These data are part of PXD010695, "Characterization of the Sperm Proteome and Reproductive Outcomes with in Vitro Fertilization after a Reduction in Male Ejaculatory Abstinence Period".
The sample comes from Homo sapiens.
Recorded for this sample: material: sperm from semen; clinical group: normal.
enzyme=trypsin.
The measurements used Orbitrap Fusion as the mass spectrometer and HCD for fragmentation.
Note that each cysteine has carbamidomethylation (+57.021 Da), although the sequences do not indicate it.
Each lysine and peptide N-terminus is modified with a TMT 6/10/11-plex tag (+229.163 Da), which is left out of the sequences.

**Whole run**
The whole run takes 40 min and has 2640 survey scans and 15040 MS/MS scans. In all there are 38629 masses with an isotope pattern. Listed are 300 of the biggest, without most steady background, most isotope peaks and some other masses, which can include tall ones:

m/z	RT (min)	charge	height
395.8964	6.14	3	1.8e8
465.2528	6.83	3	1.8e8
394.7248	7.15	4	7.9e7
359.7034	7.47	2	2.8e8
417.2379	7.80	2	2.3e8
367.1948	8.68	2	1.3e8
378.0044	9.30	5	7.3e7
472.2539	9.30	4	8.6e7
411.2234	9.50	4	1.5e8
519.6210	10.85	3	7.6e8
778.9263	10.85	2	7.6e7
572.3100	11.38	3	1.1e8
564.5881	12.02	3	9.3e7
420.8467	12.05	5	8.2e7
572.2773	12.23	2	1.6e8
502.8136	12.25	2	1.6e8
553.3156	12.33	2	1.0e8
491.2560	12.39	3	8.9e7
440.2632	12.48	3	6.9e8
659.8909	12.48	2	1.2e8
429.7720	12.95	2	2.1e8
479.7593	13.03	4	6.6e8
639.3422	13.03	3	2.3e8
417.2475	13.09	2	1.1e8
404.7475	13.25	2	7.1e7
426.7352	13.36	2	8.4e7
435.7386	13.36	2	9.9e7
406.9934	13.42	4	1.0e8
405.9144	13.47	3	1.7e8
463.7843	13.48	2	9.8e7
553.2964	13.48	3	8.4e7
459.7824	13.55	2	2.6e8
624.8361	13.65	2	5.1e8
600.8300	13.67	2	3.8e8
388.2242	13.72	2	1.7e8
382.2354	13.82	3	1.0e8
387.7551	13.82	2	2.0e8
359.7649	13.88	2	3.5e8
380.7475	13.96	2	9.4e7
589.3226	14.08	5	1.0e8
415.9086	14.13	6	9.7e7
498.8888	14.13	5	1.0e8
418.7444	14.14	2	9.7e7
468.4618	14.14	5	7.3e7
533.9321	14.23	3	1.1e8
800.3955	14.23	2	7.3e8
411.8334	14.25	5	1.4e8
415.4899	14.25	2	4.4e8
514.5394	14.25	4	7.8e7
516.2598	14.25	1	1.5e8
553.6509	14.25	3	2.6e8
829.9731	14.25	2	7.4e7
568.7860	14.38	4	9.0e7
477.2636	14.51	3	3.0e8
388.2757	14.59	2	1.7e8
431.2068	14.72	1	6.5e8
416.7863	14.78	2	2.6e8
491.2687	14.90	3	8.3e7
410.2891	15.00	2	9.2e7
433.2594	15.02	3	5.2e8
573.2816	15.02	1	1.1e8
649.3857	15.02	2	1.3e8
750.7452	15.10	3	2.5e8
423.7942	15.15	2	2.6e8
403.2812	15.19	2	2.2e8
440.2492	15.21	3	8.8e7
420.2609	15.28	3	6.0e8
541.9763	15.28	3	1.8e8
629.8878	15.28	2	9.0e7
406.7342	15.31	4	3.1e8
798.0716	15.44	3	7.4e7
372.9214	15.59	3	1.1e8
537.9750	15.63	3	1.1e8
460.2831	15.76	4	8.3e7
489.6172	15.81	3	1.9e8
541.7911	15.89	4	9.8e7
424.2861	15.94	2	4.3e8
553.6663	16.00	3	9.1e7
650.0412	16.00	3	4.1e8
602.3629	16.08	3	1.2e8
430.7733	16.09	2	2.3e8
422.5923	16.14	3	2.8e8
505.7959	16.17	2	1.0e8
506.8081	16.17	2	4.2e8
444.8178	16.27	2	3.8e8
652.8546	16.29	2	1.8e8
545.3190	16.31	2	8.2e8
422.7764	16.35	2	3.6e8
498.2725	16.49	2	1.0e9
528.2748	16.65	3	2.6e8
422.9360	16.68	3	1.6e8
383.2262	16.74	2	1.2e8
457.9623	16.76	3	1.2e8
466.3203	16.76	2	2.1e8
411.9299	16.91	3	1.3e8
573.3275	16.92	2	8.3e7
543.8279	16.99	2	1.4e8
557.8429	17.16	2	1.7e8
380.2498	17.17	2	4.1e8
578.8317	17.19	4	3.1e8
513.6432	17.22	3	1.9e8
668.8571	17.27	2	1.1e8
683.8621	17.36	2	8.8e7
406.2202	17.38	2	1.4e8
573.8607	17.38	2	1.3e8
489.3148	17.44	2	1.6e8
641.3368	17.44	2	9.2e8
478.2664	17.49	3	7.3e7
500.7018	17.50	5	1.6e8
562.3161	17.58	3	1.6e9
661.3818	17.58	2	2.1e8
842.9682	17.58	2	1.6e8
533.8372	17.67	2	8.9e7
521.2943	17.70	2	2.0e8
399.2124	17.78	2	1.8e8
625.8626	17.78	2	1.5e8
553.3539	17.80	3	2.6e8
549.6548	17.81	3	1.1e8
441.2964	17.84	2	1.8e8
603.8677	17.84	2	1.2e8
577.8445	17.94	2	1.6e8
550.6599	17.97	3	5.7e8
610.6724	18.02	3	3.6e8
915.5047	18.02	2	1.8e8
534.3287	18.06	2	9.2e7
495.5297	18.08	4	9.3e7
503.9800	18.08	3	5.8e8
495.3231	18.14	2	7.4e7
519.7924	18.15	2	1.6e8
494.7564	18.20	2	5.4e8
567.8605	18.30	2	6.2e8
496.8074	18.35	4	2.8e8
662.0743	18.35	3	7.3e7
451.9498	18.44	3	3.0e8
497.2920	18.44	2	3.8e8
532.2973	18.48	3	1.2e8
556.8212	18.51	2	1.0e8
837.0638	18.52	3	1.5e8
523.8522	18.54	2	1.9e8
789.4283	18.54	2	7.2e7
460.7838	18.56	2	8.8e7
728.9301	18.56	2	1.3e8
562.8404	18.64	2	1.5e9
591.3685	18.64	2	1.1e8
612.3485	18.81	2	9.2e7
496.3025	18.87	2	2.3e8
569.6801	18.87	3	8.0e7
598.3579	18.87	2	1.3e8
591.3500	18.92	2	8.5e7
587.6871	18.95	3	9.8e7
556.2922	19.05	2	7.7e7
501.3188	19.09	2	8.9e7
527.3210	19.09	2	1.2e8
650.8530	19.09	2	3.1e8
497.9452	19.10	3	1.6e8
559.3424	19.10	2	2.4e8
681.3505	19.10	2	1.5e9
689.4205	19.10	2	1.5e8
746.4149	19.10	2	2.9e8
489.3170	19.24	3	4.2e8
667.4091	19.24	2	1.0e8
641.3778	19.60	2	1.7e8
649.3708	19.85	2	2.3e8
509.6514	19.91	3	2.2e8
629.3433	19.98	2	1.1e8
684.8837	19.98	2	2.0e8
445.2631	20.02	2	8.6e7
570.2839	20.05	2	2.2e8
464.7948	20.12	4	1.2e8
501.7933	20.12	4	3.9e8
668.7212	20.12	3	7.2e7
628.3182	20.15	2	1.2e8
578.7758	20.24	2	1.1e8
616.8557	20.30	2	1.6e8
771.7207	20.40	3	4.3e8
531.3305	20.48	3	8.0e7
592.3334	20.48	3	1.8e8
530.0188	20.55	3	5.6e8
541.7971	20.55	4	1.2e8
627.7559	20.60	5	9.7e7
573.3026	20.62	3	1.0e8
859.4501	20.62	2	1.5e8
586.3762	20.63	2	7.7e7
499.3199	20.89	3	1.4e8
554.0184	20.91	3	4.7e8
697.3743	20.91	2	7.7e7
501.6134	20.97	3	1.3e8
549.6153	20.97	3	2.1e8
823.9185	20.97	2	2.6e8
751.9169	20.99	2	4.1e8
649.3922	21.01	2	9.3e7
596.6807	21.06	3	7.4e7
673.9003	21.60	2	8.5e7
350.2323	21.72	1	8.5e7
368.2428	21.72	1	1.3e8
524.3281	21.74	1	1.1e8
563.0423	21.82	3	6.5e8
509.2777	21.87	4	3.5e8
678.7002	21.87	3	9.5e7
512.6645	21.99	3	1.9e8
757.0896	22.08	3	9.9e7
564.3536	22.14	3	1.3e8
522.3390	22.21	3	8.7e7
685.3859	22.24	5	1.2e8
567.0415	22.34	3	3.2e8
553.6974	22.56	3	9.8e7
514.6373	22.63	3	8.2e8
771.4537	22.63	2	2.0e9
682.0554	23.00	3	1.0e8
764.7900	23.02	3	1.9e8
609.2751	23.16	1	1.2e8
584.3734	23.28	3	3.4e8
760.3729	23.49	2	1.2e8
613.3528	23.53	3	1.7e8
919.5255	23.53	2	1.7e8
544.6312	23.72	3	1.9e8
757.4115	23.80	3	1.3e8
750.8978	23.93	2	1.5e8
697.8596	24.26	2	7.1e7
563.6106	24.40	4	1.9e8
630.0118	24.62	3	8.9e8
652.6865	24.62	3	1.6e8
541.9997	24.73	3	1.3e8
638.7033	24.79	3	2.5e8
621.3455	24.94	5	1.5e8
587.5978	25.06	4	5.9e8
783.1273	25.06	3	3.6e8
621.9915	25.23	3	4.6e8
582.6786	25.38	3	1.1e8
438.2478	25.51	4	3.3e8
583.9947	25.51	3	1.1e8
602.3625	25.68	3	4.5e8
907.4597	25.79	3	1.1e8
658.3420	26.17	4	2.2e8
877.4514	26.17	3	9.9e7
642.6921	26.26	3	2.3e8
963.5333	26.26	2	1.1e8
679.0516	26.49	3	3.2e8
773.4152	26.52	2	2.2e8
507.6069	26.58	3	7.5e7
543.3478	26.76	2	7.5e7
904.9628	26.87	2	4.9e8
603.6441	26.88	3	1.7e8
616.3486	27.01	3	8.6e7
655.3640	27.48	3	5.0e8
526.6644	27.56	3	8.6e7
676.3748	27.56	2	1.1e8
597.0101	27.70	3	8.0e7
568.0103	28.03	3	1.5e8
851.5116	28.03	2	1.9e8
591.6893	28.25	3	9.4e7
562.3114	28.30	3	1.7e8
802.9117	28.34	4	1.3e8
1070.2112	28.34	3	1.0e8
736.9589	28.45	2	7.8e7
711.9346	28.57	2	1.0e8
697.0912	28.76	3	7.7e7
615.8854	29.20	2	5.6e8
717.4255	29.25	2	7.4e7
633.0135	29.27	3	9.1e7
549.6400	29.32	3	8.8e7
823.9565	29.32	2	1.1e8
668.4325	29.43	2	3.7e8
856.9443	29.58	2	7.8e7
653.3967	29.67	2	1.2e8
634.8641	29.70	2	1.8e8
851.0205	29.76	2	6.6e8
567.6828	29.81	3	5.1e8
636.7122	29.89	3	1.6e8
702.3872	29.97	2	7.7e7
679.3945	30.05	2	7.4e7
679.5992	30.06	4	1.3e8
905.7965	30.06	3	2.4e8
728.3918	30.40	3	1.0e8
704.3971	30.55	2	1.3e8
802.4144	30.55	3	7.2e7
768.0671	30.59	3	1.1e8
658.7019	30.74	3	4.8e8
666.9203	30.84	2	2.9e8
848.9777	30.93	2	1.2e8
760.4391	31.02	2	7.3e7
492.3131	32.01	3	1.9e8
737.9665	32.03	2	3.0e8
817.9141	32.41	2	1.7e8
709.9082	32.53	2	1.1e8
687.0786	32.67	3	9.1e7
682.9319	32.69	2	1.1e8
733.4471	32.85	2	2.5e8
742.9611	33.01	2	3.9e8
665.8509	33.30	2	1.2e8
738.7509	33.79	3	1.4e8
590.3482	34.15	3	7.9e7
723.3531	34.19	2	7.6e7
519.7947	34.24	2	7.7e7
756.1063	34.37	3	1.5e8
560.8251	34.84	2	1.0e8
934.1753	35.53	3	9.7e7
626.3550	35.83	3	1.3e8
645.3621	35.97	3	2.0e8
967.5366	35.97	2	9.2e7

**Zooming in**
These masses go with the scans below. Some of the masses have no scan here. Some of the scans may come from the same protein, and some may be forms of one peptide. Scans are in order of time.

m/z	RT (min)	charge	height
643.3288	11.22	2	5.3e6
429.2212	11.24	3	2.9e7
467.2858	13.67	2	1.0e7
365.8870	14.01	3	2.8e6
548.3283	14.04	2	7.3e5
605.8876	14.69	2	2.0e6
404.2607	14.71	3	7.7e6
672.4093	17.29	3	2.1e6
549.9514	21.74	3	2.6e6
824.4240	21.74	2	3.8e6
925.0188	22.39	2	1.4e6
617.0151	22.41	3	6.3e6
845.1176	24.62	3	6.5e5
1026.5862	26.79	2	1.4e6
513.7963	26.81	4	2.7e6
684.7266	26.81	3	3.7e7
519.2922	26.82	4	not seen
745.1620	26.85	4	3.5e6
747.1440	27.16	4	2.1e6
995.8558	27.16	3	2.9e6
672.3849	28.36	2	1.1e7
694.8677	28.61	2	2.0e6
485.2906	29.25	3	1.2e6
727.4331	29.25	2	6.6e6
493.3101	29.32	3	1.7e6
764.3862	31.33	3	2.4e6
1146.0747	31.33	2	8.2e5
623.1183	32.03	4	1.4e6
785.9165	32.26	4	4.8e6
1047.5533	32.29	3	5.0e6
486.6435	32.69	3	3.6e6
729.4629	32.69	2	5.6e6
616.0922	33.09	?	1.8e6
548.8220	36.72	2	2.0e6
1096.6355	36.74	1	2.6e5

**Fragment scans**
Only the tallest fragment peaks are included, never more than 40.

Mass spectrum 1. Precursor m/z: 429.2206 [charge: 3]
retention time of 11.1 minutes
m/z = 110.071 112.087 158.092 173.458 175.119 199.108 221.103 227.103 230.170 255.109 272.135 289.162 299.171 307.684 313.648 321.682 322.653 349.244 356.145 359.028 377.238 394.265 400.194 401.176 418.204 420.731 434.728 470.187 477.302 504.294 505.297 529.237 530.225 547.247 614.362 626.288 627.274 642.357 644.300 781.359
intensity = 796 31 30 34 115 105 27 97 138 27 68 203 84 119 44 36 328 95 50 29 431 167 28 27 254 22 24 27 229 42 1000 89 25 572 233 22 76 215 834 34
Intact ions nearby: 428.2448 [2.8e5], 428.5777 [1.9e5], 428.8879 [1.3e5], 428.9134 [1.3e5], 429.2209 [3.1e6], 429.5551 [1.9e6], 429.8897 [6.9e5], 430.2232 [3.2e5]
ID: FQHPEENR [high, 99%]
From: IQ domain-containing protein N (IQCN, Q9H0B3)
Assigned peaks:
m/z 505.297: b2
m/z 644.300: y5
m/z 110.071: Imm-H
m/z 547.247: y4
m/z 377.238: b1
m/z 322.653: y5++
m/z 418.204: y3
m/z 614.362: a3
m/z 477.302: a2
m/z 642.357: b3
m/z 289.162: y2
m/z 230.170: tag ion
m/z 175.119: y1
m/z 199.108: int PE-CO
m/z 227.103: int PE
m/z 349.244: a1
m/z 529.237: y4-H2O
m/z 627.274: y5-NH3
m/z 272.135: y2-NH3
m/z 356.145: int PEE
m/z 313.648: y5-H2O++
m/z 321.682: b3++
m/z 781.359: y6
m/z 112.087: Imm-R-NH3
m/z 158.092: y1-NH3
m/z 400.194: y3-H2O
m/z 470.187: int PEEN
m/z 401.176: y3-NH3
m/z 530.225: y4-NH3
m/z 434.728: b5++
m/z 626.288: y5-H2O

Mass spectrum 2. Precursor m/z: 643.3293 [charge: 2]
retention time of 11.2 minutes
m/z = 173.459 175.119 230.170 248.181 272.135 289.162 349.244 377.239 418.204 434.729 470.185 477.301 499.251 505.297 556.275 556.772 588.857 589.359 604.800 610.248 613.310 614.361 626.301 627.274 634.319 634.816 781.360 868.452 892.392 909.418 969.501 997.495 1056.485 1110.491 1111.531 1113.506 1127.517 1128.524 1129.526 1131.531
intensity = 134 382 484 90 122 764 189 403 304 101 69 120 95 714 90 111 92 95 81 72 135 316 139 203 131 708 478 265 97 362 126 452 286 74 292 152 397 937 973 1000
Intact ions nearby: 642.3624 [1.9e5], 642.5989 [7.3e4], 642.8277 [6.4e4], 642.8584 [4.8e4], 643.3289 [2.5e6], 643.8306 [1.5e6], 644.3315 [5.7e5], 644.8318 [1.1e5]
Same neutral mass as scan 1, at another charge and at about the same time. Shared peaks include that scan's b1, b2, b5++, y1, y2, y3 and y6.
ID: FQHPEENR [high, 99%]
From: IQ domain-containing protein N (IQCN, Q9H0B3)
Assigned peaks:
m/z 289.162: y2
m/z 505.297: b2
m/z 634.816: precursor-NH3++
m/z 230.170: tag ion
m/z 781.360: y6
m/z 997.495: b6
m/z 377.239: b1
m/z 175.119: y1
m/z 909.418: y7
m/z 614.361: a3
m/z 418.204: y3
m/z 1111.531: b7
m/z 868.452: b5
m/z 627.274: y5-NH3
m/z 349.244: a1
m/z 634.319: precursor-H2O++
m/z 969.501: a6
m/z 272.135: y2-NH3
m/z 477.301: a2
m/z 556.772: b7++ M+1
m/z 434.729: b5++
m/z 892.392: y7-NH3
m/z 499.251: b6++
m/z 556.275: b7++
m/z 470.185: int PEEN

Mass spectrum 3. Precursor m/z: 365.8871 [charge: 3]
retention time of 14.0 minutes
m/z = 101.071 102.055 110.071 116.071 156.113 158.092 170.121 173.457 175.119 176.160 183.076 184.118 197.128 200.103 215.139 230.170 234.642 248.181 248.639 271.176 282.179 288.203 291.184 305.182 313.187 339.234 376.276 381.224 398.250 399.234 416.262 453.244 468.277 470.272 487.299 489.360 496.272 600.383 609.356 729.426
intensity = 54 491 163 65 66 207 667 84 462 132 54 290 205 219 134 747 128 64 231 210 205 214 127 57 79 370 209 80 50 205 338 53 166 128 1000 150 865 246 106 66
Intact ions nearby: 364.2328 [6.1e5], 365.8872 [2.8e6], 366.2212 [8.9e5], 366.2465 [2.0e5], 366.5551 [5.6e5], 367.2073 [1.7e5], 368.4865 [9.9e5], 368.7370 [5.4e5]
ID: HELAQLR [high, 99%]
From: Huntingtin-interacting protein 1-related protein (HIP1R, O75146)
Assigned peaks:
m/z 487.299: y4
m/z 496.272: b2
m/z 230.170: tag ion
m/z 102.055: Imm-E
m/z 175.119: y1
m/z 339.234: a1
m/z 416.262: y3
m/z 184.118: b1++
m/z 600.383: y5
m/z 248.639: b2++
m/z 200.103: int AQ
m/z 288.203: y2
m/z 271.176: y2-NH3
m/z 158.092: y1-NH3
m/z 399.234: y3-NH3
m/z 468.277: a2
m/z 110.071: Imm-H
m/z 470.272: y4-NH3
m/z 609.356: b3
m/z 313.187: int LAQ
m/z 729.426: y6
m/z 305.182: b3++
m/z 101.071: Imm-Q
m/z 398.250: y3-H2O

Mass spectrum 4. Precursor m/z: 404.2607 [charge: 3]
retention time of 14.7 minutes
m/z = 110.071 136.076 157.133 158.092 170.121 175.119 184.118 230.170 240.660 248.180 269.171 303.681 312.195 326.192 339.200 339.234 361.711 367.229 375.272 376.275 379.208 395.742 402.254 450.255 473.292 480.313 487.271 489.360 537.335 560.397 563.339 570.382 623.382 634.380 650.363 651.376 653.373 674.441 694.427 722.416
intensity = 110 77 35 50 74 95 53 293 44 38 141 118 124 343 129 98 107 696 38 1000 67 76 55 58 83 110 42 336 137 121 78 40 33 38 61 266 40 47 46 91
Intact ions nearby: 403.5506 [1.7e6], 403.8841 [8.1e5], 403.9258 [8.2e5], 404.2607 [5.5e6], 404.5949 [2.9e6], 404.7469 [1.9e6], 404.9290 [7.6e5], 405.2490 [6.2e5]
ID: HLGNAIK [high, 99%]
From: Nuclear pore complex protein Nup88 (NUP88, Q99567)
Assigned peaks:
m/z 376.275: y1
m/z 367.229: b1
m/z 326.192: b4++
m/z 489.360: y2
m/z 230.170: tag ion
m/z 651.376: b4
m/z 269.171: b3++
m/z 537.335: b3
m/z 560.397: y3
m/z 480.313: b2
m/z 110.071: Imm-H
m/z 361.711: b5++
m/z 339.234: a1
m/z 722.416: b5
m/z 184.118: b1++
m/z 674.441: y4
m/z 240.660: b2++
m/z 623.382: a4

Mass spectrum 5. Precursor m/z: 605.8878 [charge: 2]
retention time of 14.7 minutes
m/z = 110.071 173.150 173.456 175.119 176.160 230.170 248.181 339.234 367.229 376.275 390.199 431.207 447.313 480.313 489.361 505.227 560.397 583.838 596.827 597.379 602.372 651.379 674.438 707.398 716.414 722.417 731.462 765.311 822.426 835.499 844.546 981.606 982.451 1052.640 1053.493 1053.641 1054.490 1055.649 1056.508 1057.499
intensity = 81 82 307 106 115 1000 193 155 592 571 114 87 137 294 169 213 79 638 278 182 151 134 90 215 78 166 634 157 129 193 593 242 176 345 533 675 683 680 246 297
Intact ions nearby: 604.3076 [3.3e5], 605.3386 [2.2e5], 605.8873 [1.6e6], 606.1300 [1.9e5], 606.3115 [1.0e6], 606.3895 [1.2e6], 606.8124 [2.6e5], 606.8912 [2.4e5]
Same neutral mass as scan 4, in a different charge state and at about the same time. Recurring here: scan 4's b1, b2, b4, b5, y1, y2, y3 and y4.
ID: HLGNAIK [high, 99%]
From: Nuclear pore complex protein Nup88 (NUP88, Q99567)
Assigned peaks:
m/z 230.170: tag ion
m/z 731.462: y5
m/z 844.546: y6
m/z 367.229: b1
m/z 376.275: y1
m/z 480.313: b2
m/z 835.499: b6
m/z 597.379: precursor-NH3++
m/z 489.361: y2
m/z 722.417: b5
m/z 339.234: a1
m/z 651.379: b4
m/z 674.438: y4
m/z 110.071: Imm-H
m/z 560.397: y3

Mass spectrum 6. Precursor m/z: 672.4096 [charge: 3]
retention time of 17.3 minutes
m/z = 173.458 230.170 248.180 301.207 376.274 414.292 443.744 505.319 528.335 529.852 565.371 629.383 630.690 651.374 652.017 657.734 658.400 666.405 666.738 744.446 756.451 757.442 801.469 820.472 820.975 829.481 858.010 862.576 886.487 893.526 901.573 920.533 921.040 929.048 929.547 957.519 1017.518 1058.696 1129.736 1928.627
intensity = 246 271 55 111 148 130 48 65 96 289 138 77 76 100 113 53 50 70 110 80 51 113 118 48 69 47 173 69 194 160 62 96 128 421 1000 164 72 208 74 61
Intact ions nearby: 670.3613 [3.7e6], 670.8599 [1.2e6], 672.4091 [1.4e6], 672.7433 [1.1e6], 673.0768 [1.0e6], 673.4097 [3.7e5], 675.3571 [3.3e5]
ID: AINTQEAPVKEK [high, 99%]
From: Huntingtin-interacting protein 1-related protein (HIP1R, O75146)
Assigned peaks:
m/z 529.852: y5++
m/z 230.170: tag ion
m/z 1058.696: y5
m/z 886.487: b6
m/z 858.010: y11++
m/z 957.519: b7
m/z 376.274: y1
m/z 565.371: y6++
m/z 414.292: b2
m/z 801.469: y10++
m/z 757.442: b5
m/z 301.207: b1
m/z 666.738: precursor-NH3+++
m/z 528.335: b3
m/z 744.446: y9++
m/z 629.383: b4
m/z 1129.736: y6
m/z 666.405: precursor-H2O+++
m/z 820.975: b11++ M+1
m/z 862.576: y3
m/z 505.319: y2
m/z 820.472: b11++

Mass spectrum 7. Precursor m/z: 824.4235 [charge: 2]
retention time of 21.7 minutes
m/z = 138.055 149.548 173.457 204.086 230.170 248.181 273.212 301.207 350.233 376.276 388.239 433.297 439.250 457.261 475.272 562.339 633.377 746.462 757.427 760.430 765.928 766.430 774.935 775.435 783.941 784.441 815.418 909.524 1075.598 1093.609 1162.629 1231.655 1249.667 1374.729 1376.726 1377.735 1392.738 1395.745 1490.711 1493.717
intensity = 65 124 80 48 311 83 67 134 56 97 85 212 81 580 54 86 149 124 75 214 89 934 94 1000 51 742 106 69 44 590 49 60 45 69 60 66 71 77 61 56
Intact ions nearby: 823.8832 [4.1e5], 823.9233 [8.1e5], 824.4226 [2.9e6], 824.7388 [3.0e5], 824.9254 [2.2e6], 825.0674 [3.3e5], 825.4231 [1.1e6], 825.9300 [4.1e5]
ID: ASS[+79.9663]PSYLAEGK [medium, 75%]; else ASSPS[+79.9663]YLAEGK [very low, 20%]
From: IQ domain-containing protein N (IQCN, Q9H0B3)
Assigned peaks under the best match:
m/z 775.435: precursor-H3PO4++
m/z 1093.609: y8
m/z 457.261: b3-H3PO4
m/z 230.170: tag ion
m/z 433.297: y2
m/z 633.377: y4
m/z 301.207: b1
m/z 746.462: y5
m/z 815.418: precursor-H2O++
m/z 376.276: y1
m/z 562.339: y3
m/z 388.239: b2
m/z 909.524: y6
m/z 273.212: a1
m/z 1162.629: y9-H3PO4
m/z 1249.667: y10-H3PO4
m/z 1075.598: y8-H2O

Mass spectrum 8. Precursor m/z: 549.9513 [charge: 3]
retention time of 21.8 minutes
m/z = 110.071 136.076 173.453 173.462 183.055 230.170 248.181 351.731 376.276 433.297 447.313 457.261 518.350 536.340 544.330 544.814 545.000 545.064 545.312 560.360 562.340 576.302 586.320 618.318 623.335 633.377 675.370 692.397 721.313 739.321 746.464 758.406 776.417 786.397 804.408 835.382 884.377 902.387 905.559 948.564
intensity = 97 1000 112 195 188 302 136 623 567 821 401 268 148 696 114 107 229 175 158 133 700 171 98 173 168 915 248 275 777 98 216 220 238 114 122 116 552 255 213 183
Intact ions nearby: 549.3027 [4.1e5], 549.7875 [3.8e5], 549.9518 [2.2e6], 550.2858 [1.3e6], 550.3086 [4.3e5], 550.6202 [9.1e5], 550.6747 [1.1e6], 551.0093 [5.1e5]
ID: ASS[+79.9663]PSYLAEGK [medium, 75%]; else AS[+79.9663]SPSYLAEGK [very low, 20%]
From: IQ domain-containing protein N (IQCN, Q9H0B3)
Assigned peaks under the best match:
m/z 136.076: Imm-Y
m/z 633.377: y4
m/z 433.297: y2
m/z 721.313: b5-H2O
m/z 562.340: y3
m/z 376.276: y1
m/z 884.377: b6-H2O
m/z 230.170: tag ion
m/z 457.261: b3-H3PO4
m/z 902.387: b6
m/z 746.464: y5
m/z 545.312: y3-NH3
m/z 804.408: b6-H3PO4
m/z 544.330: y3-H2O
m/z 739.321: b5

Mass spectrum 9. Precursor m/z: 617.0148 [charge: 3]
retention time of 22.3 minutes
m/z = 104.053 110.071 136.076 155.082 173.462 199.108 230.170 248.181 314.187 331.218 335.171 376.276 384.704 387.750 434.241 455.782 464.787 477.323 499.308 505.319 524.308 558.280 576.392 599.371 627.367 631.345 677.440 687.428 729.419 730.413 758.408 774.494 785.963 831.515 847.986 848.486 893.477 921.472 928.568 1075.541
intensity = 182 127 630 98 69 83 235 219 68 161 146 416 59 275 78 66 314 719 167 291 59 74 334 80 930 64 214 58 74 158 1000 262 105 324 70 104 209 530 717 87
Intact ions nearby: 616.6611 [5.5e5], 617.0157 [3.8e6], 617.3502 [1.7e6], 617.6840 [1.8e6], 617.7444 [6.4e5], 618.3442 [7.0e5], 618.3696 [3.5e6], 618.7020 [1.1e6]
ID: TPAQMYPGPTVTK [high, 99%]
From: IQ domain-containing protein N (IQCN, Q9H0B3)
Assigned peaks:
m/z 758.408: b5
m/z 627.367: b4
m/z 477.323: y2
m/z 928.568: y7
m/z 136.076: Imm-Y
m/z 921.472: b6
m/z 376.276: y1
m/z 576.392: y3
m/z 831.515: y6
m/z 464.787: y7++
m/z 387.750: y5++
m/z 774.494: y5
m/z 230.170: tag ion
m/z 677.440: y4
m/z 893.477: a6
m/z 104.053: Imm-M
m/z 499.308: b3
m/z 331.218: b1
m/z 730.413: a5
m/z 155.082: int PG
m/z 1075.541: b8
m/z 199.108: int PT
m/z 599.371: a4
m/z 455.782: y7-H2O++

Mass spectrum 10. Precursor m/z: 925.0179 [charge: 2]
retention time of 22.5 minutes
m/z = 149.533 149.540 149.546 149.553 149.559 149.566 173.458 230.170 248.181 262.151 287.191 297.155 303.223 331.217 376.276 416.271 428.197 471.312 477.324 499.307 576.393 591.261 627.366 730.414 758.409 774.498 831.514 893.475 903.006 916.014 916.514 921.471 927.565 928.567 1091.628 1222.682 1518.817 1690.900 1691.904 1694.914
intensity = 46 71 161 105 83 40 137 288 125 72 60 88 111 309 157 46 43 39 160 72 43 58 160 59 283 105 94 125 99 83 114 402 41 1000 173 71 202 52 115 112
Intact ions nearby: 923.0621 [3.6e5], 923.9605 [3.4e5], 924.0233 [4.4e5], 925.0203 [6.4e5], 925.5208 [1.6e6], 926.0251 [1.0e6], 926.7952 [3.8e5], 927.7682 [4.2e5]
The same neutral mass as scan 9, at another charge and at about the same time. Recurring here: that scan's b5, b6, y1, y2, y3, y5, y6 and y7.
ID: TPAQMYPGPTVTK [high, 99%]
From: IQ domain-containing protein N (IQCN, Q9H0B3)
Assigned peaks:
m/z 928.567: y7
m/z 921.471: b6
m/z 331.217: b1
m/z 230.170: tag ion
m/z 758.409: b5
m/z 1518.817: y12
m/z 1091.628: y8
m/z 627.366: b4
m/z 477.324: y2
m/z 376.276: y1
m/z 893.475: a6
m/z 916.514: precursor-NH3++
m/z 303.223: a1
m/z 774.498: y5
m/z 831.514: y6
m/z 297.155: int PAQ
m/z 916.014: precursor-H2O++
m/z 499.307: b3
m/z 1222.682: y9
m/z 730.414: a5
m/z 591.261: int PAQMY
m/z 576.393: y3
m/z 428.197: int PAQM
m/z 471.312: a3

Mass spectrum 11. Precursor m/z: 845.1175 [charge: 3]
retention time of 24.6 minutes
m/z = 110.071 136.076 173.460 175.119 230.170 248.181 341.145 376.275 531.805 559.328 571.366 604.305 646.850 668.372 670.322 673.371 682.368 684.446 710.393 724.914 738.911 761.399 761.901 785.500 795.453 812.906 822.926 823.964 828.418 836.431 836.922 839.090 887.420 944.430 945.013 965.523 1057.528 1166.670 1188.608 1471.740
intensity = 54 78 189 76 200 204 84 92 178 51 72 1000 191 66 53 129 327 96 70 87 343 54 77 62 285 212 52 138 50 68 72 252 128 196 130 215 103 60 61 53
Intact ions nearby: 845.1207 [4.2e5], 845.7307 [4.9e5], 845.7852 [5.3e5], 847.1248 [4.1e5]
ID: SCLKN[+0.9840]TEALLGPADPSASSR [fairly high, 90%]
From: IQ domain-containing protein N (IQCN, Q9H0B3)
Assigned peaks:
m/z 604.305: y6
m/z 738.911: b9++
m/z 682.368: b8++
m/z 795.453: b10++
m/z 965.523: b14++
m/z 230.170: tag ion
m/z 646.850: b7++
m/z 531.805: b5++
m/z 823.964: b11++
m/z 887.420: y9
m/z 1057.528: y11
m/z 341.145: int GPAD
m/z 175.119: y1
m/z 1471.740: y15

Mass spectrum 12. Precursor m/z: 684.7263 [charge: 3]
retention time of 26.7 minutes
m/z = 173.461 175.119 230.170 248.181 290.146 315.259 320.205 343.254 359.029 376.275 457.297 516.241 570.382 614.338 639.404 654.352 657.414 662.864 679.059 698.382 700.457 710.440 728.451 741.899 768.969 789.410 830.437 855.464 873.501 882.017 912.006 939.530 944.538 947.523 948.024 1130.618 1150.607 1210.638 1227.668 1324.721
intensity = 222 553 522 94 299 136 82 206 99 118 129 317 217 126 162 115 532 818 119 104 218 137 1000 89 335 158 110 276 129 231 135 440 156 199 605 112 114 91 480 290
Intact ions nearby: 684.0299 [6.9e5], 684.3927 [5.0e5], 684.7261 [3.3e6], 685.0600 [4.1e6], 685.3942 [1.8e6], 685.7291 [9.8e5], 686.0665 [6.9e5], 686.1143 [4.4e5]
ID: LGGLSAPPWAKPEDR [high, 99%]
From: IQ domain-containing protein N (IQCN, Q9H0B3)
Assigned peaks:
m/z 728.451: b6
m/z 662.864: y9++
m/z 175.119: y1
m/z 657.414: b5
m/z 230.170: tag ion
m/z 1227.668: y8
m/z 939.530: b14++
m/z 768.969: b11++
m/z 516.241: y4
m/z 290.146: y2
m/z 1324.721: y9
m/z 855.464: y14++
m/z 882.017: b13++
m/z 700.457: a6
m/z 570.382: b4
m/z 343.254: b1
m/z 639.404: b5-H2O
m/z 944.538: y6
m/z 710.440: b6-H2O
m/z 315.259: a1
m/z 873.501: y5
m/z 457.297: b3
m/z 614.338: y8++
m/z 654.352: y9-NH3++
m/z 1130.618: y7
m/z 698.382: y10++
m/z 1210.638: y8-NH3
m/z 741.899: y11++

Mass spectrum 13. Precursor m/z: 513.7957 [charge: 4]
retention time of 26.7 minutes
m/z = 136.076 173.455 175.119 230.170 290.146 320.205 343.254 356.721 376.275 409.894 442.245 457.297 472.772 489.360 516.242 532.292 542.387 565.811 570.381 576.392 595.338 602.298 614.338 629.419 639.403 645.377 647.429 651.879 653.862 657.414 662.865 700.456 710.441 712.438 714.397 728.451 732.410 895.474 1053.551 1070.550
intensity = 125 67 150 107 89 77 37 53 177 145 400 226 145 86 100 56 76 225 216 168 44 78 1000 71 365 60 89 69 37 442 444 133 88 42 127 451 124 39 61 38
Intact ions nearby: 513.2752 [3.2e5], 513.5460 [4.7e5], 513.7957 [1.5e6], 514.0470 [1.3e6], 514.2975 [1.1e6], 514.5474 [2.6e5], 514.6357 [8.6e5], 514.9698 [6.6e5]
The same neutral mass as scan 12, in a different charge state and at about the same time. The peaks in common include that scan's b4, b5, b6, y1, y2, y4, y8++ and y9++.
ID: LGGLSAPPWAKPEDR [high, 99%]
From: IQ domain-containing protein N (IQCN, Q9H0B3)
Assigned peaks:
m/z 614.338: y8++
m/z 728.451: b6
m/z 662.865: y9++
m/z 657.414: b5
m/z 442.245: y9+++
m/z 639.403: b5-H2O
m/z 457.297: b3
m/z 565.811: y7++
m/z 570.381: b4
m/z 175.119: y1
m/z 409.894: y8+++
m/z 472.772: y6++
m/z 700.456: a6
m/z 230.170: tag ion
m/z 516.242: y4
m/z 290.146: y2
m/z 710.441: b6-H2O
m/z 542.387: a4
m/z 629.419: a5
m/z 712.438: int PWAK
m/z 653.862: y9-H2O++
m/z 343.254: b1

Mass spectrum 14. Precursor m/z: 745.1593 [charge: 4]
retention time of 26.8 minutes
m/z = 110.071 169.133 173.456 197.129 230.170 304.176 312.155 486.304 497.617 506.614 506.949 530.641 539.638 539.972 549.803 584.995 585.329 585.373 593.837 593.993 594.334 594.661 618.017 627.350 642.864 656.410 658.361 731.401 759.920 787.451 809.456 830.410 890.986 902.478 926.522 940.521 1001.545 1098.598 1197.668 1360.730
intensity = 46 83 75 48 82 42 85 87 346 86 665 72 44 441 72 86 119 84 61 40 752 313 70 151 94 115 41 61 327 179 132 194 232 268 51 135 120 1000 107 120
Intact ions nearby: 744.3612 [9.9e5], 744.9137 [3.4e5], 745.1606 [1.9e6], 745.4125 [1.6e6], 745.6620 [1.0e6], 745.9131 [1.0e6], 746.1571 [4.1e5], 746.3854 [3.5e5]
ID: VAEEGDKPPHVYVPVDMAVTLPR [high, 99%]
From: IQ domain-containing protein N (IQCN, Q9H0B3)
Assigned peaks:
m/z 1098.598: y10
m/z 594.334: b7++
m/z 506.949: b10+++
m/z 539.972: b11+++
m/z 759.920: b10++
m/z 902.478: y8
m/z 890.986: b12++
m/z 830.410: b6
m/z 787.451: y7
m/z 627.350: b13+++
m/z 940.521: b13++
m/z 809.456: b11++
m/z 1001.545: y9
m/z 1360.730: y12
m/z 585.329: b7-H2O++
m/z 656.410: y6
m/z 1197.668: y11
m/z 642.864: b8++
m/z 486.304: y4
m/z 312.155: int PVD
m/z 585.373: y5
m/z 169.133: int VP-CO
m/z 230.170: tag ion
m/z 549.803: y10++
m/z 197.129: int VP
m/z 110.071: Imm-H
m/z 658.361: b4

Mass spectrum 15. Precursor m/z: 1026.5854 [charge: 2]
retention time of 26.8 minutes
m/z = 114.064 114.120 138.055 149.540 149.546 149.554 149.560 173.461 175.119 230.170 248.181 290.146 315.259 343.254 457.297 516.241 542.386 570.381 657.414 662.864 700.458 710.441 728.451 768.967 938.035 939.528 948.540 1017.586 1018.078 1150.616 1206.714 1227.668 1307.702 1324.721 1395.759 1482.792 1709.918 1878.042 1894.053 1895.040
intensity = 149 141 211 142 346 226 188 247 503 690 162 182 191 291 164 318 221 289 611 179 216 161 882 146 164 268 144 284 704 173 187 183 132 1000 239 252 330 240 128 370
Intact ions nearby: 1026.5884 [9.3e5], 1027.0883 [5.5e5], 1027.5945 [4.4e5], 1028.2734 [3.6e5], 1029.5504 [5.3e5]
The same neutral mass as scan 12, in a different charge state and at about the same time. The peaks in common include scan 12's b11++, b14++, y1, y2, y4, y8, y9 and y9++.
ID: LGGLSAPPWAKPEDR [high, 99%]
From: IQ domain-containing protein N (IQCN, Q9H0B3)
Assigned peaks:
m/z 1324.721: y9
m/z 728.451: b6
m/z 1018.078: precursor-NH3++
m/z 230.170: tag ion
m/z 657.414: b5
m/z 175.119: y1
m/z 1709.918: y14
m/z 516.241: y4
m/z 343.254: b1
m/z 570.381: b4
m/z 1017.586: precursor-H2O++
m/z 939.528: b14++
m/z 1482.792: y11
m/z 1878.042: b14
m/z 1395.759: y10
m/z 542.386: a4
m/z 700.458: a6
m/z 315.259: a1
m/z 1227.668: y8
m/z 290.146: y2
m/z 662.864: y9++
m/z 457.297: b3
m/z 710.441: b6-H2O
m/z 768.967: b11++
m/z 1307.702: y9-NH3

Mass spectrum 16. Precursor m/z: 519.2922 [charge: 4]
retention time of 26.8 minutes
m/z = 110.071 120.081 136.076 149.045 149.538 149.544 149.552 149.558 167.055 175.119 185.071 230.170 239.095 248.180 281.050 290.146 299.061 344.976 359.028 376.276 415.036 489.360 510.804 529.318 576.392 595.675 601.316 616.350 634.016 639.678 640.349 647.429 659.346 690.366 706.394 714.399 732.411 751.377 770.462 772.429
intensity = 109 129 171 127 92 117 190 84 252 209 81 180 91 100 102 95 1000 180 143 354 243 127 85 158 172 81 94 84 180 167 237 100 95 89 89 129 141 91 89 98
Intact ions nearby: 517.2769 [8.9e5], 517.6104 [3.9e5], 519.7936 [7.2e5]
ID: LGGLSAPPWAKPEDR and a sodium ion in place of a proton (+21.982 Da), position not fixed by the fragments [very low, 30%]
From: IQ domain-containing protein N (IQCN, Q9H0B3), if the peptide is right
Assigned peaks:
m/z 175.119: y1
m/z 230.170: tag ion
m/z 290.146: y2

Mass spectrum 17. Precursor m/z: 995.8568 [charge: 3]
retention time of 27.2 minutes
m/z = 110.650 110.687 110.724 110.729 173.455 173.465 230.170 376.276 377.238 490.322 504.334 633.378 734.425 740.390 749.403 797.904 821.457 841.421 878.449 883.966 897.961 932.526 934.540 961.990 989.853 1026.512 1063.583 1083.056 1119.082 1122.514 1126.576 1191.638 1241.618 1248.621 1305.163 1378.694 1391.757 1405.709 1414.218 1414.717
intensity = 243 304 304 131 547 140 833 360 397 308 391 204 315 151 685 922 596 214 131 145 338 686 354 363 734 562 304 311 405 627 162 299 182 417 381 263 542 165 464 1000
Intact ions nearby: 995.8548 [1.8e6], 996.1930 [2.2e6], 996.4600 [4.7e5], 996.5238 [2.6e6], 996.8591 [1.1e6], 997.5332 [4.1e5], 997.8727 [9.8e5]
ID: FLGSDEEDKDSLQELSTEQK [high, 99%]
From: Nuclear pore complex protein Nup88 (NUP88, Q99567)
Assigned peaks:
m/z 797.904: b10++
m/z 230.170: tag ion
m/z 989.853: precursor-H2O+++
m/z 932.526: y12++
m/z 749.403: b5
m/z 1122.514: b8
m/z 821.457: y5
m/z 1026.512: b14++
m/z 1391.757: y10
m/z 1248.621: y18++
m/z 1119.082: y15++
m/z 377.238: b1
m/z 504.334: y2
m/z 1305.163: y19++
m/z 961.990: b13++
m/z 376.276: y1
m/z 934.540: y6
m/z 897.961: b12++
m/z 734.425: y4
m/z 1083.056: b15++
m/z 490.322: b2
m/z 1063.583: y7
m/z 1191.638: y8
m/z 841.421: b11++
m/z 633.378: y3
m/z 1241.618: b18++
m/z 1126.576: b16++
m/z 740.390: b9++
m/z 878.449: b6

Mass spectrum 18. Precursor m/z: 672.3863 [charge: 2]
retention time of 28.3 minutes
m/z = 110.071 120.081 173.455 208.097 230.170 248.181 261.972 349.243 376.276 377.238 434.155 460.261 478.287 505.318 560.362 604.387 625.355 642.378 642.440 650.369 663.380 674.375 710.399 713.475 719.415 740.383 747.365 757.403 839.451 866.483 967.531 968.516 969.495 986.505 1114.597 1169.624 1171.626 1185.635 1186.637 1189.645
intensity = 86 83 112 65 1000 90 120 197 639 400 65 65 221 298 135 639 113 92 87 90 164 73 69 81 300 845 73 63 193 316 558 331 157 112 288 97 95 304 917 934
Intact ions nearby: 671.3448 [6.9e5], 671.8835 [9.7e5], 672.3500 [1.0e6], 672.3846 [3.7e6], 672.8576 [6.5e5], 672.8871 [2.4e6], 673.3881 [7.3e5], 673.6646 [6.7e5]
ID: FTFDVEK [high, 99%]
From: Sperm-associated antigen 4 protein (SPAG4, Q9NPE6)
Assigned peaks:
m/z 230.170: tag ion
m/z 740.383: b4
m/z 376.276: y1
m/z 604.387: y3
m/z 967.531: y6
m/z 377.238: b1
m/z 866.483: y5
m/z 719.415: y4
m/z 505.318: y2
m/z 478.287: b2
m/z 349.243: a1
m/z 839.451: b5
m/z 663.380: precursor-H2O++
m/z 625.355: b3
m/z 120.081: Imm-F

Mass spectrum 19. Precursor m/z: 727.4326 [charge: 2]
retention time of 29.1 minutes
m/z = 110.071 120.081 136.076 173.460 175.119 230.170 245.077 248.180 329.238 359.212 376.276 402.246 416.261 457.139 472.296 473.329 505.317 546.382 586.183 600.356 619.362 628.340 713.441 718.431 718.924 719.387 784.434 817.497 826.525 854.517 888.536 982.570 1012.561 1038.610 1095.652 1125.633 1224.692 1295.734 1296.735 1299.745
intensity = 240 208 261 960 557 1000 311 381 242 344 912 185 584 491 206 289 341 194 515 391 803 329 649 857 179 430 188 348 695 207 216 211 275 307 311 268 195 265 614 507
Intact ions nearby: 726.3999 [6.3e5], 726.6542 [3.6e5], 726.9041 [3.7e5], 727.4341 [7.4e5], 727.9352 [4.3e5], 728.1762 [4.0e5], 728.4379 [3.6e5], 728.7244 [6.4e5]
ID: ELQLIPDQLR [high, 99%]
From: Nuclear pore complex protein Nup88 (NUP88, Q99567)
Assigned peaks:
m/z 230.170: tag ion
m/z 718.431: precursor-H2O++
m/z 826.525: b5
m/z 713.441: b4
m/z 416.261: y3
m/z 175.119: y1
m/z 600.356: b3
m/z 359.212: b1
m/z 628.340: y5
m/z 1095.652: y9
m/z 1038.610: b7
m/z 982.570: y8
m/z 854.517: y7
m/z 472.296: b2
m/z 718.924: precursor-NH3++

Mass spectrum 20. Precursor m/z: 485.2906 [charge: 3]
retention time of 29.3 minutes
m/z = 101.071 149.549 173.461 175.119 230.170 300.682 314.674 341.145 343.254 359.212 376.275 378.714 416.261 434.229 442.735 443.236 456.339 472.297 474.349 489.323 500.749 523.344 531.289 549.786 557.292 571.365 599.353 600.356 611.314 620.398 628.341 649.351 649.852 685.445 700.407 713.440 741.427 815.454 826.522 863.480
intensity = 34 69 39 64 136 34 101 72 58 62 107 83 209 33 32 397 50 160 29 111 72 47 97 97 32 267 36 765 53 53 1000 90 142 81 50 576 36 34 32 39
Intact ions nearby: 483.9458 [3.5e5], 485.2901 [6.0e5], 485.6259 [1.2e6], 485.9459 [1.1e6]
The same neutral mass as scan 19, in a different charge state and at about the same time. The peaks in common include scan 19's b1, b2, b3, b4, b5, y1, y3 and y5.
ID: ELQLIPDQLR [high, 99%]
From: Nuclear pore complex protein Nup88 (NUP88, Q99567)
Assigned peaks:
m/z 628.341: y5
m/z 600.356: b3
m/z 713.440: b4
m/z 416.261: y3
m/z 472.297: b2
m/z 230.170: tag ion
m/z 314.674: y5++
m/z 531.289: y4
m/z 685.445: a4
m/z 341.145: int PDQ
m/z 175.119: y1
m/z 359.212: b1
m/z 611.314: y5-NH3
m/z 741.427: y6
m/z 101.071: Imm-Q
m/z 826.522: b5

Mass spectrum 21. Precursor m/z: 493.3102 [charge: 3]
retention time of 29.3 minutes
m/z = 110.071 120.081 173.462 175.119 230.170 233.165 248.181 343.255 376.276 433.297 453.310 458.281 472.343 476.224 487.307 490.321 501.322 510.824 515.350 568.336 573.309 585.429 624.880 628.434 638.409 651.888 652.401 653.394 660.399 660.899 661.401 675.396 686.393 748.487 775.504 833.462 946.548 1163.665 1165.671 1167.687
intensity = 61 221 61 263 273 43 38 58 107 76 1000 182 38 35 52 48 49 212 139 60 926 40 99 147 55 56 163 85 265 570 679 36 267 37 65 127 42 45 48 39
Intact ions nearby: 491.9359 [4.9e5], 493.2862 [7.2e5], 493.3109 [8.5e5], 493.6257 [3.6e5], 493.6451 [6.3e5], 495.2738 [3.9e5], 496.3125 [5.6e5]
ID: LDDLFLKR [high, 99%]
From: Leucine-rich PPR motif-containing protein, mitochondrial (LRPPRC, P42704)
Assigned peaks:
m/z 453.310: y5++
m/z 573.309: b3
m/z 230.170: tag ion
m/z 686.393: b4
m/z 175.119: y1
m/z 120.081: Imm-F
m/z 510.824: y6++
m/z 458.281: b2
m/z 652.401: b7++
m/z 628.434: y3-NH3
m/z 515.350: y2-NH3
m/z 833.462: b5
m/z 775.504: y4-NH3
m/z 568.336: y7++
m/z 343.255: b1
m/z 487.307: precursor-H2O+++
m/z 946.548: b6

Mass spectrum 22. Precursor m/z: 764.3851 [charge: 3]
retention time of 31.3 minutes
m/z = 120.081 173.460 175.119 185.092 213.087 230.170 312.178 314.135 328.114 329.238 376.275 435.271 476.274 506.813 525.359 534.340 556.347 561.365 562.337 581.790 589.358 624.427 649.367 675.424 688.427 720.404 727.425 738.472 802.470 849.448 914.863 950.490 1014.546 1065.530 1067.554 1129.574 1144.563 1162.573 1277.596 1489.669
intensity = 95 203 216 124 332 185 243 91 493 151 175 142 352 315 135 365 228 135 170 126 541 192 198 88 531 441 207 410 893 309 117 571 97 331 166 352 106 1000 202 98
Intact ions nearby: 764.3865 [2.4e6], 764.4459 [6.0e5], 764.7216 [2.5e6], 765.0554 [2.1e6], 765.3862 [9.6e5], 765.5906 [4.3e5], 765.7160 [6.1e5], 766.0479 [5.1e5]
ID: VM[+15.9949]LVNPDDPDTEADVFLR [high, 99%]
From: Cilia- and flagella-associated protein 161 (CFAP161, Q6P656)
Assigned peaks:
m/z 1162.573: y10
m/z 802.470: b5
m/z 950.490: y8
m/z 589.358: b3
m/z 688.427: b4
m/z 328.114: int PDD
m/z 720.404: y6
m/z 738.472: b5-CH4SO
m/z 534.340: y4
m/z 1129.574: b8
m/z 476.274: b2
m/z 213.087: int PD
m/z 1065.530: y9
m/z 849.448: y7
m/z 175.119: y1
m/z 1277.596: y11
m/z 649.367: y5
m/z 624.427: b4-CH4SO
m/z 230.170: tag ion
m/z 329.238: b1
m/z 435.271: y3
m/z 525.359: b3-CH4SO
m/z 561.365: a3
m/z 581.790: y10++
m/z 185.092: int PD-CO
m/z 1144.563: y10-H2O
m/z 1489.669: y13
m/z 1014.546: b7
m/z 120.081: Imm-F
m/z 314.135: int PDT

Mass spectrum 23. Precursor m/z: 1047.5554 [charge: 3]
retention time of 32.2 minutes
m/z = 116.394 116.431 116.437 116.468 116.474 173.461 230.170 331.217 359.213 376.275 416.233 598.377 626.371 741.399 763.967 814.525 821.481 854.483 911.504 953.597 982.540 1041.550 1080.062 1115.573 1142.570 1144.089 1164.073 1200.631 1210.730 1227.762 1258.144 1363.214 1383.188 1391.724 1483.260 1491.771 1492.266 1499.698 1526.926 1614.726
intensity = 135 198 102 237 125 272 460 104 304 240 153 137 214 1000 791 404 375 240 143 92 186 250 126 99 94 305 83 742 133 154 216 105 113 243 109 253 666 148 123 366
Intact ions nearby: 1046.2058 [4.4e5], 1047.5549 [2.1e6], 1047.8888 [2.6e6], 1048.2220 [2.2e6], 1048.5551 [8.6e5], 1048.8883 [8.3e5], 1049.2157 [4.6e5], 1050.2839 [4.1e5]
ID: EGPIDLGACNQDDWISAVRPVIEK [high, 99%]
From: Ubiquitin carboxyl-terminal hydrolase isozyme L5 (UCHL5, Q9Y5K5)
Assigned peaks:
m/z 741.399: b5
m/z 763.967: y11++
m/z 1200.631: y19++
m/z 230.170: tag ion
m/z 814.525: y5
m/z 821.481: y12++
m/z 1614.726: b13
m/z 1144.089: y18++
m/z 359.213: b1
m/z 1041.550: precursor-H2O+++
m/z 1391.724: y23++
m/z 854.483: b6
m/z 376.275: y1
m/z 1258.144: y20++
m/z 626.371: b4
m/z 982.540: b8
m/z 1227.762: y9
m/z 416.233: b2
m/z 1499.698: b12
m/z 911.504: b7
m/z 598.377: a4
m/z 1210.730: y9-NH3
m/z 1080.062: y16++
m/z 1526.926: y11
m/z 1383.188: b23++
m/z 1363.214: y22++
m/z 331.217: a1
m/z 1115.573: y17++
m/z 1142.570: b9
m/z 953.597: y6-NH3
m/z 1164.073: b19++

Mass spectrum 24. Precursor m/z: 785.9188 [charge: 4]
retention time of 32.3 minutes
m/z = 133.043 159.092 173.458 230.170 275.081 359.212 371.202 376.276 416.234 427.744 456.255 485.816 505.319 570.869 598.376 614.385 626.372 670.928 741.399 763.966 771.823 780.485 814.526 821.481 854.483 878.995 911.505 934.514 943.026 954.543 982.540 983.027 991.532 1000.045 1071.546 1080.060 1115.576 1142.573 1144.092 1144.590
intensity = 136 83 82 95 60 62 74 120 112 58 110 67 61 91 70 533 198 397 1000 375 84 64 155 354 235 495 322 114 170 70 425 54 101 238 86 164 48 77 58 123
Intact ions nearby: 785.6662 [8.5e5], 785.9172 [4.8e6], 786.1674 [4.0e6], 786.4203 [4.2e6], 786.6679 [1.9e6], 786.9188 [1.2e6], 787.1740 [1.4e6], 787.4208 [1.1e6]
The same neutral mass as scan 23, at another charge and at about the same time. Shared peaks include scan 23's b9, y1, y5, y11++, y12++, y16++, y17++ and y18++.
ID: EGPIDLGACNQDDWISAVRPVIEK [high, 99%]
From: Ubiquitin carboxyl-terminal hydrolase isozyme L5 (UCHL5, Q9Y5K5)
Assigned peaks:
m/z 741.399: b5
m/z 614.385: y9++
m/z 878.995: y13++
m/z 982.540: b8
m/z 670.928: y10++
m/z 763.966: y11++
m/z 821.481: y12++
m/z 911.505: b7
m/z 1000.045: y15++
m/z 854.483: b6
m/z 626.372: b4
m/z 943.026: y14++
m/z 1080.060: y16++
m/z 814.526: y5
m/z 133.043: Imm-C(cam)
m/z 1144.590: y18++ M+1
m/z 376.276: y1
m/z 934.514: y14-NH3++
m/z 416.234: b2
m/z 991.532: y15-NH3++
m/z 230.170: tag ion
m/z 570.869: y8++
m/z 1071.546: y16-NH3++
m/z 159.092: Imm-W
m/z 1142.573: b9
m/z 598.376: a4
m/z 954.543: a8
m/z 485.816: y6++
m/z 359.212: b1
m/z 505.319: y2
m/z 275.081: int CN
m/z 1144.092: y18++
m/z 1115.576: y17++

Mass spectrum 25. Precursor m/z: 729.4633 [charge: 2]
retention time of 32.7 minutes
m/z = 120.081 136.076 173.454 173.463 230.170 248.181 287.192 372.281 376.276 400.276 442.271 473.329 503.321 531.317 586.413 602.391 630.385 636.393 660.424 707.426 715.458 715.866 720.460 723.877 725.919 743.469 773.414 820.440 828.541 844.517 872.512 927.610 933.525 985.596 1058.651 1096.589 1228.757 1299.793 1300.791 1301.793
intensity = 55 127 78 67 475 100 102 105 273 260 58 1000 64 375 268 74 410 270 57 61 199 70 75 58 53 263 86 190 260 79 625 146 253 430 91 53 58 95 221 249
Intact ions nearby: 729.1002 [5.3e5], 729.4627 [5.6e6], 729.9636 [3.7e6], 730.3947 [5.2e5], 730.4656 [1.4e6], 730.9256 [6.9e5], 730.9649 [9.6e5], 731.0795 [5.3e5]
ID: GLMVLELPK [high, 99%]
From: Nuclear pore complex protein Nup88 (NUP88, Q99567)
Assigned peaks:
m/z 473.329: y2
m/z 872.512: b6
m/z 230.170: tag ion
m/z 985.596: b7
m/z 630.385: b4
m/z 531.317: b3
m/z 376.276: y1
m/z 586.413: y3
m/z 743.469: b5
m/z 400.276: b2
m/z 828.541: y5
m/z 715.458: y4
m/z 927.610: y6
m/z 372.281: a2
m/z 287.192: b1
m/z 1058.651: y7
m/z 844.517: a6
m/z 720.460: precursor-H2O++
m/z 602.391: a4
m/z 503.321: a3

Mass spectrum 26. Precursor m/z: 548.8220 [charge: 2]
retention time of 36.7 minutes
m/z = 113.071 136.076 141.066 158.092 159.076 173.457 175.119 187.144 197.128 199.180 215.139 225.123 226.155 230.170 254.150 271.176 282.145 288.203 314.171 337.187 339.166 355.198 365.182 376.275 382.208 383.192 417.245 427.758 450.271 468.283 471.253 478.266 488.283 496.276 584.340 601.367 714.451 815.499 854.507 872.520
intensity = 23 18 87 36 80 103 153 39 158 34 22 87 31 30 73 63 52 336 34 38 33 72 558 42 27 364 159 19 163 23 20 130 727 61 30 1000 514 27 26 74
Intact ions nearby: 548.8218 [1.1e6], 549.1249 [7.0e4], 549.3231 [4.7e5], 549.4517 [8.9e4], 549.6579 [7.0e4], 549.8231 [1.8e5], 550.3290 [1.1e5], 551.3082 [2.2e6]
Compared with scan 3, this peptide measures about 0.99 Da heavier. Shared peaks include scan 3's b2, y1 and y2. Shifted by that mass: that scan's y3 to 417.245, y4 to 488.283, y5 to 601.367.
ID: HELAQ[+0.9840]LR [high, 99%]
From: Huntingtin-interacting protein 1-related protein (HIP1R, O75146)
Assigned peaks:
m/z 601.367: y5
m/z 488.283: y4
m/z 288.203: y2
m/z 417.245: y3
m/z 175.119: y1
m/z 478.266: b2-H2O
m/z 271.176: y2-NH3
m/z 496.276: b2
m/z 158.092: y1-NH3
m/z 314.171: int ELA
m/z 230.170: tag ion
m/z 584.340: y5-NH3
m/z 471.253: y4-NH3

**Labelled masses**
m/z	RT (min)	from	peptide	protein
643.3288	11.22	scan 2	FQHPEENR	IQCN
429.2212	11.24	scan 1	FQHPEENR	IQCN
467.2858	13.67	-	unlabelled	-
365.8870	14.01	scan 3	HELAQLR	HIP1R
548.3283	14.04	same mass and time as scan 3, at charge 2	HELAQLR	HIP1R
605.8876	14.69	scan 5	HLGNAIK	NUP88
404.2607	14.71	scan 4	HLGNAIK	NUP88
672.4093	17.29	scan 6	AINTQEAPVKEK	HIP1R
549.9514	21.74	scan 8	ASS[+79.9663]PSYLAEGK (site uncertain)	IQCN
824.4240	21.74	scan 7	ASS[+79.9663]PSYLAEGK (site uncertain)	IQCN
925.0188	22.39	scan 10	TPAQMYPGPTVTK	IQCN
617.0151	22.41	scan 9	TPAQMYPGPTVTK	IQCN
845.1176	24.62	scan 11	SCLKN[+0.9840]TEALLGPADPSASSR	IQCN
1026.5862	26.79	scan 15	LGGLSAPPWAKPEDR	IQCN
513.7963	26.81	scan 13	LGGLSAPPWAKPEDR	IQCN
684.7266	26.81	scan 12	LGGLSAPPWAKPEDR	IQCN
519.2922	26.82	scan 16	LGGLSAPPWAKPEDR + a sodium ion in place of a proton (+21.982 Da) (site open) (only a guess)	IQCN, if the peptide is right
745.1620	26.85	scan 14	VAEEGDKPPHVYVPVDMAVTLPR	IQCN
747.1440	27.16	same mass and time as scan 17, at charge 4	FLGSDEEDKDSLQELSTEQK	NUP88
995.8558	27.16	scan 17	FLGSDEEDKDSLQELSTEQK	NUP88
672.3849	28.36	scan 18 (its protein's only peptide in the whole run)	FTFDVEK	SPAG4 (rests on one peptide)
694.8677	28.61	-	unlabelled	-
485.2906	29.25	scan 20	ELQLIPDQLR	NUP88
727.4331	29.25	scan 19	ELQLIPDQLR	NUP88
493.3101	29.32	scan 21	LDDLFLKR	LRPPRC
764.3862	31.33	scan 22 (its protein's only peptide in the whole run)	VM[+15.9949]LVNPDDPDTEADVFLR	CFAP161 (rests on one peptide)
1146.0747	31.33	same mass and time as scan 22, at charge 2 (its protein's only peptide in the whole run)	VM[+15.9949]LVNPDDPDTEADVFLR	CFAP161 (rests on one peptide)
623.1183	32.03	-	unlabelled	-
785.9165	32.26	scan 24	EGPIDLGACNQDDWISAVRPVIEK	UCHL5
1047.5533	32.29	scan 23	EGPIDLGACNQDDWISAVRPVIEK	UCHL5
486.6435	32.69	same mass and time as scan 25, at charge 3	GLMVLELPK	NUP88
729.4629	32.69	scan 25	GLMVLELPK	NUP88
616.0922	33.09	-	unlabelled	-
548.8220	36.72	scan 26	HELAQ[+0.9840]LR	HIP1R
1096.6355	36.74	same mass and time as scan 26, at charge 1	HELAQ[+0.9840]LR	HIP1R

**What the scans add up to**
- Scans 1, 2, 7, 8, 9, 10, 11, 12, 13, 14 and 15: 6 peptides of IQ domain-containing protein N (IQCN, Q9H0B3). These scans cover residues 173-180, 377-389, 569-579, 637-659, 788-802 and 1154-1173 of its 1180 residues. Scan 16 may belong here too.
- Scans 3, 6 and 26: 2 peptides of Huntingtin-interacting protein 1-related protein (HIP1R, O75146). These scans cover residues 38-49 and 414-420 of its 1068 residues.
- Scans 4, 5, 17, 19, 20 and 25: 4 peptides of Nuclear pore complex protein Nup88 (NUP88, Q99567). These scans cover residues 130-138, 427-446 and 664-680 of its 741 residues.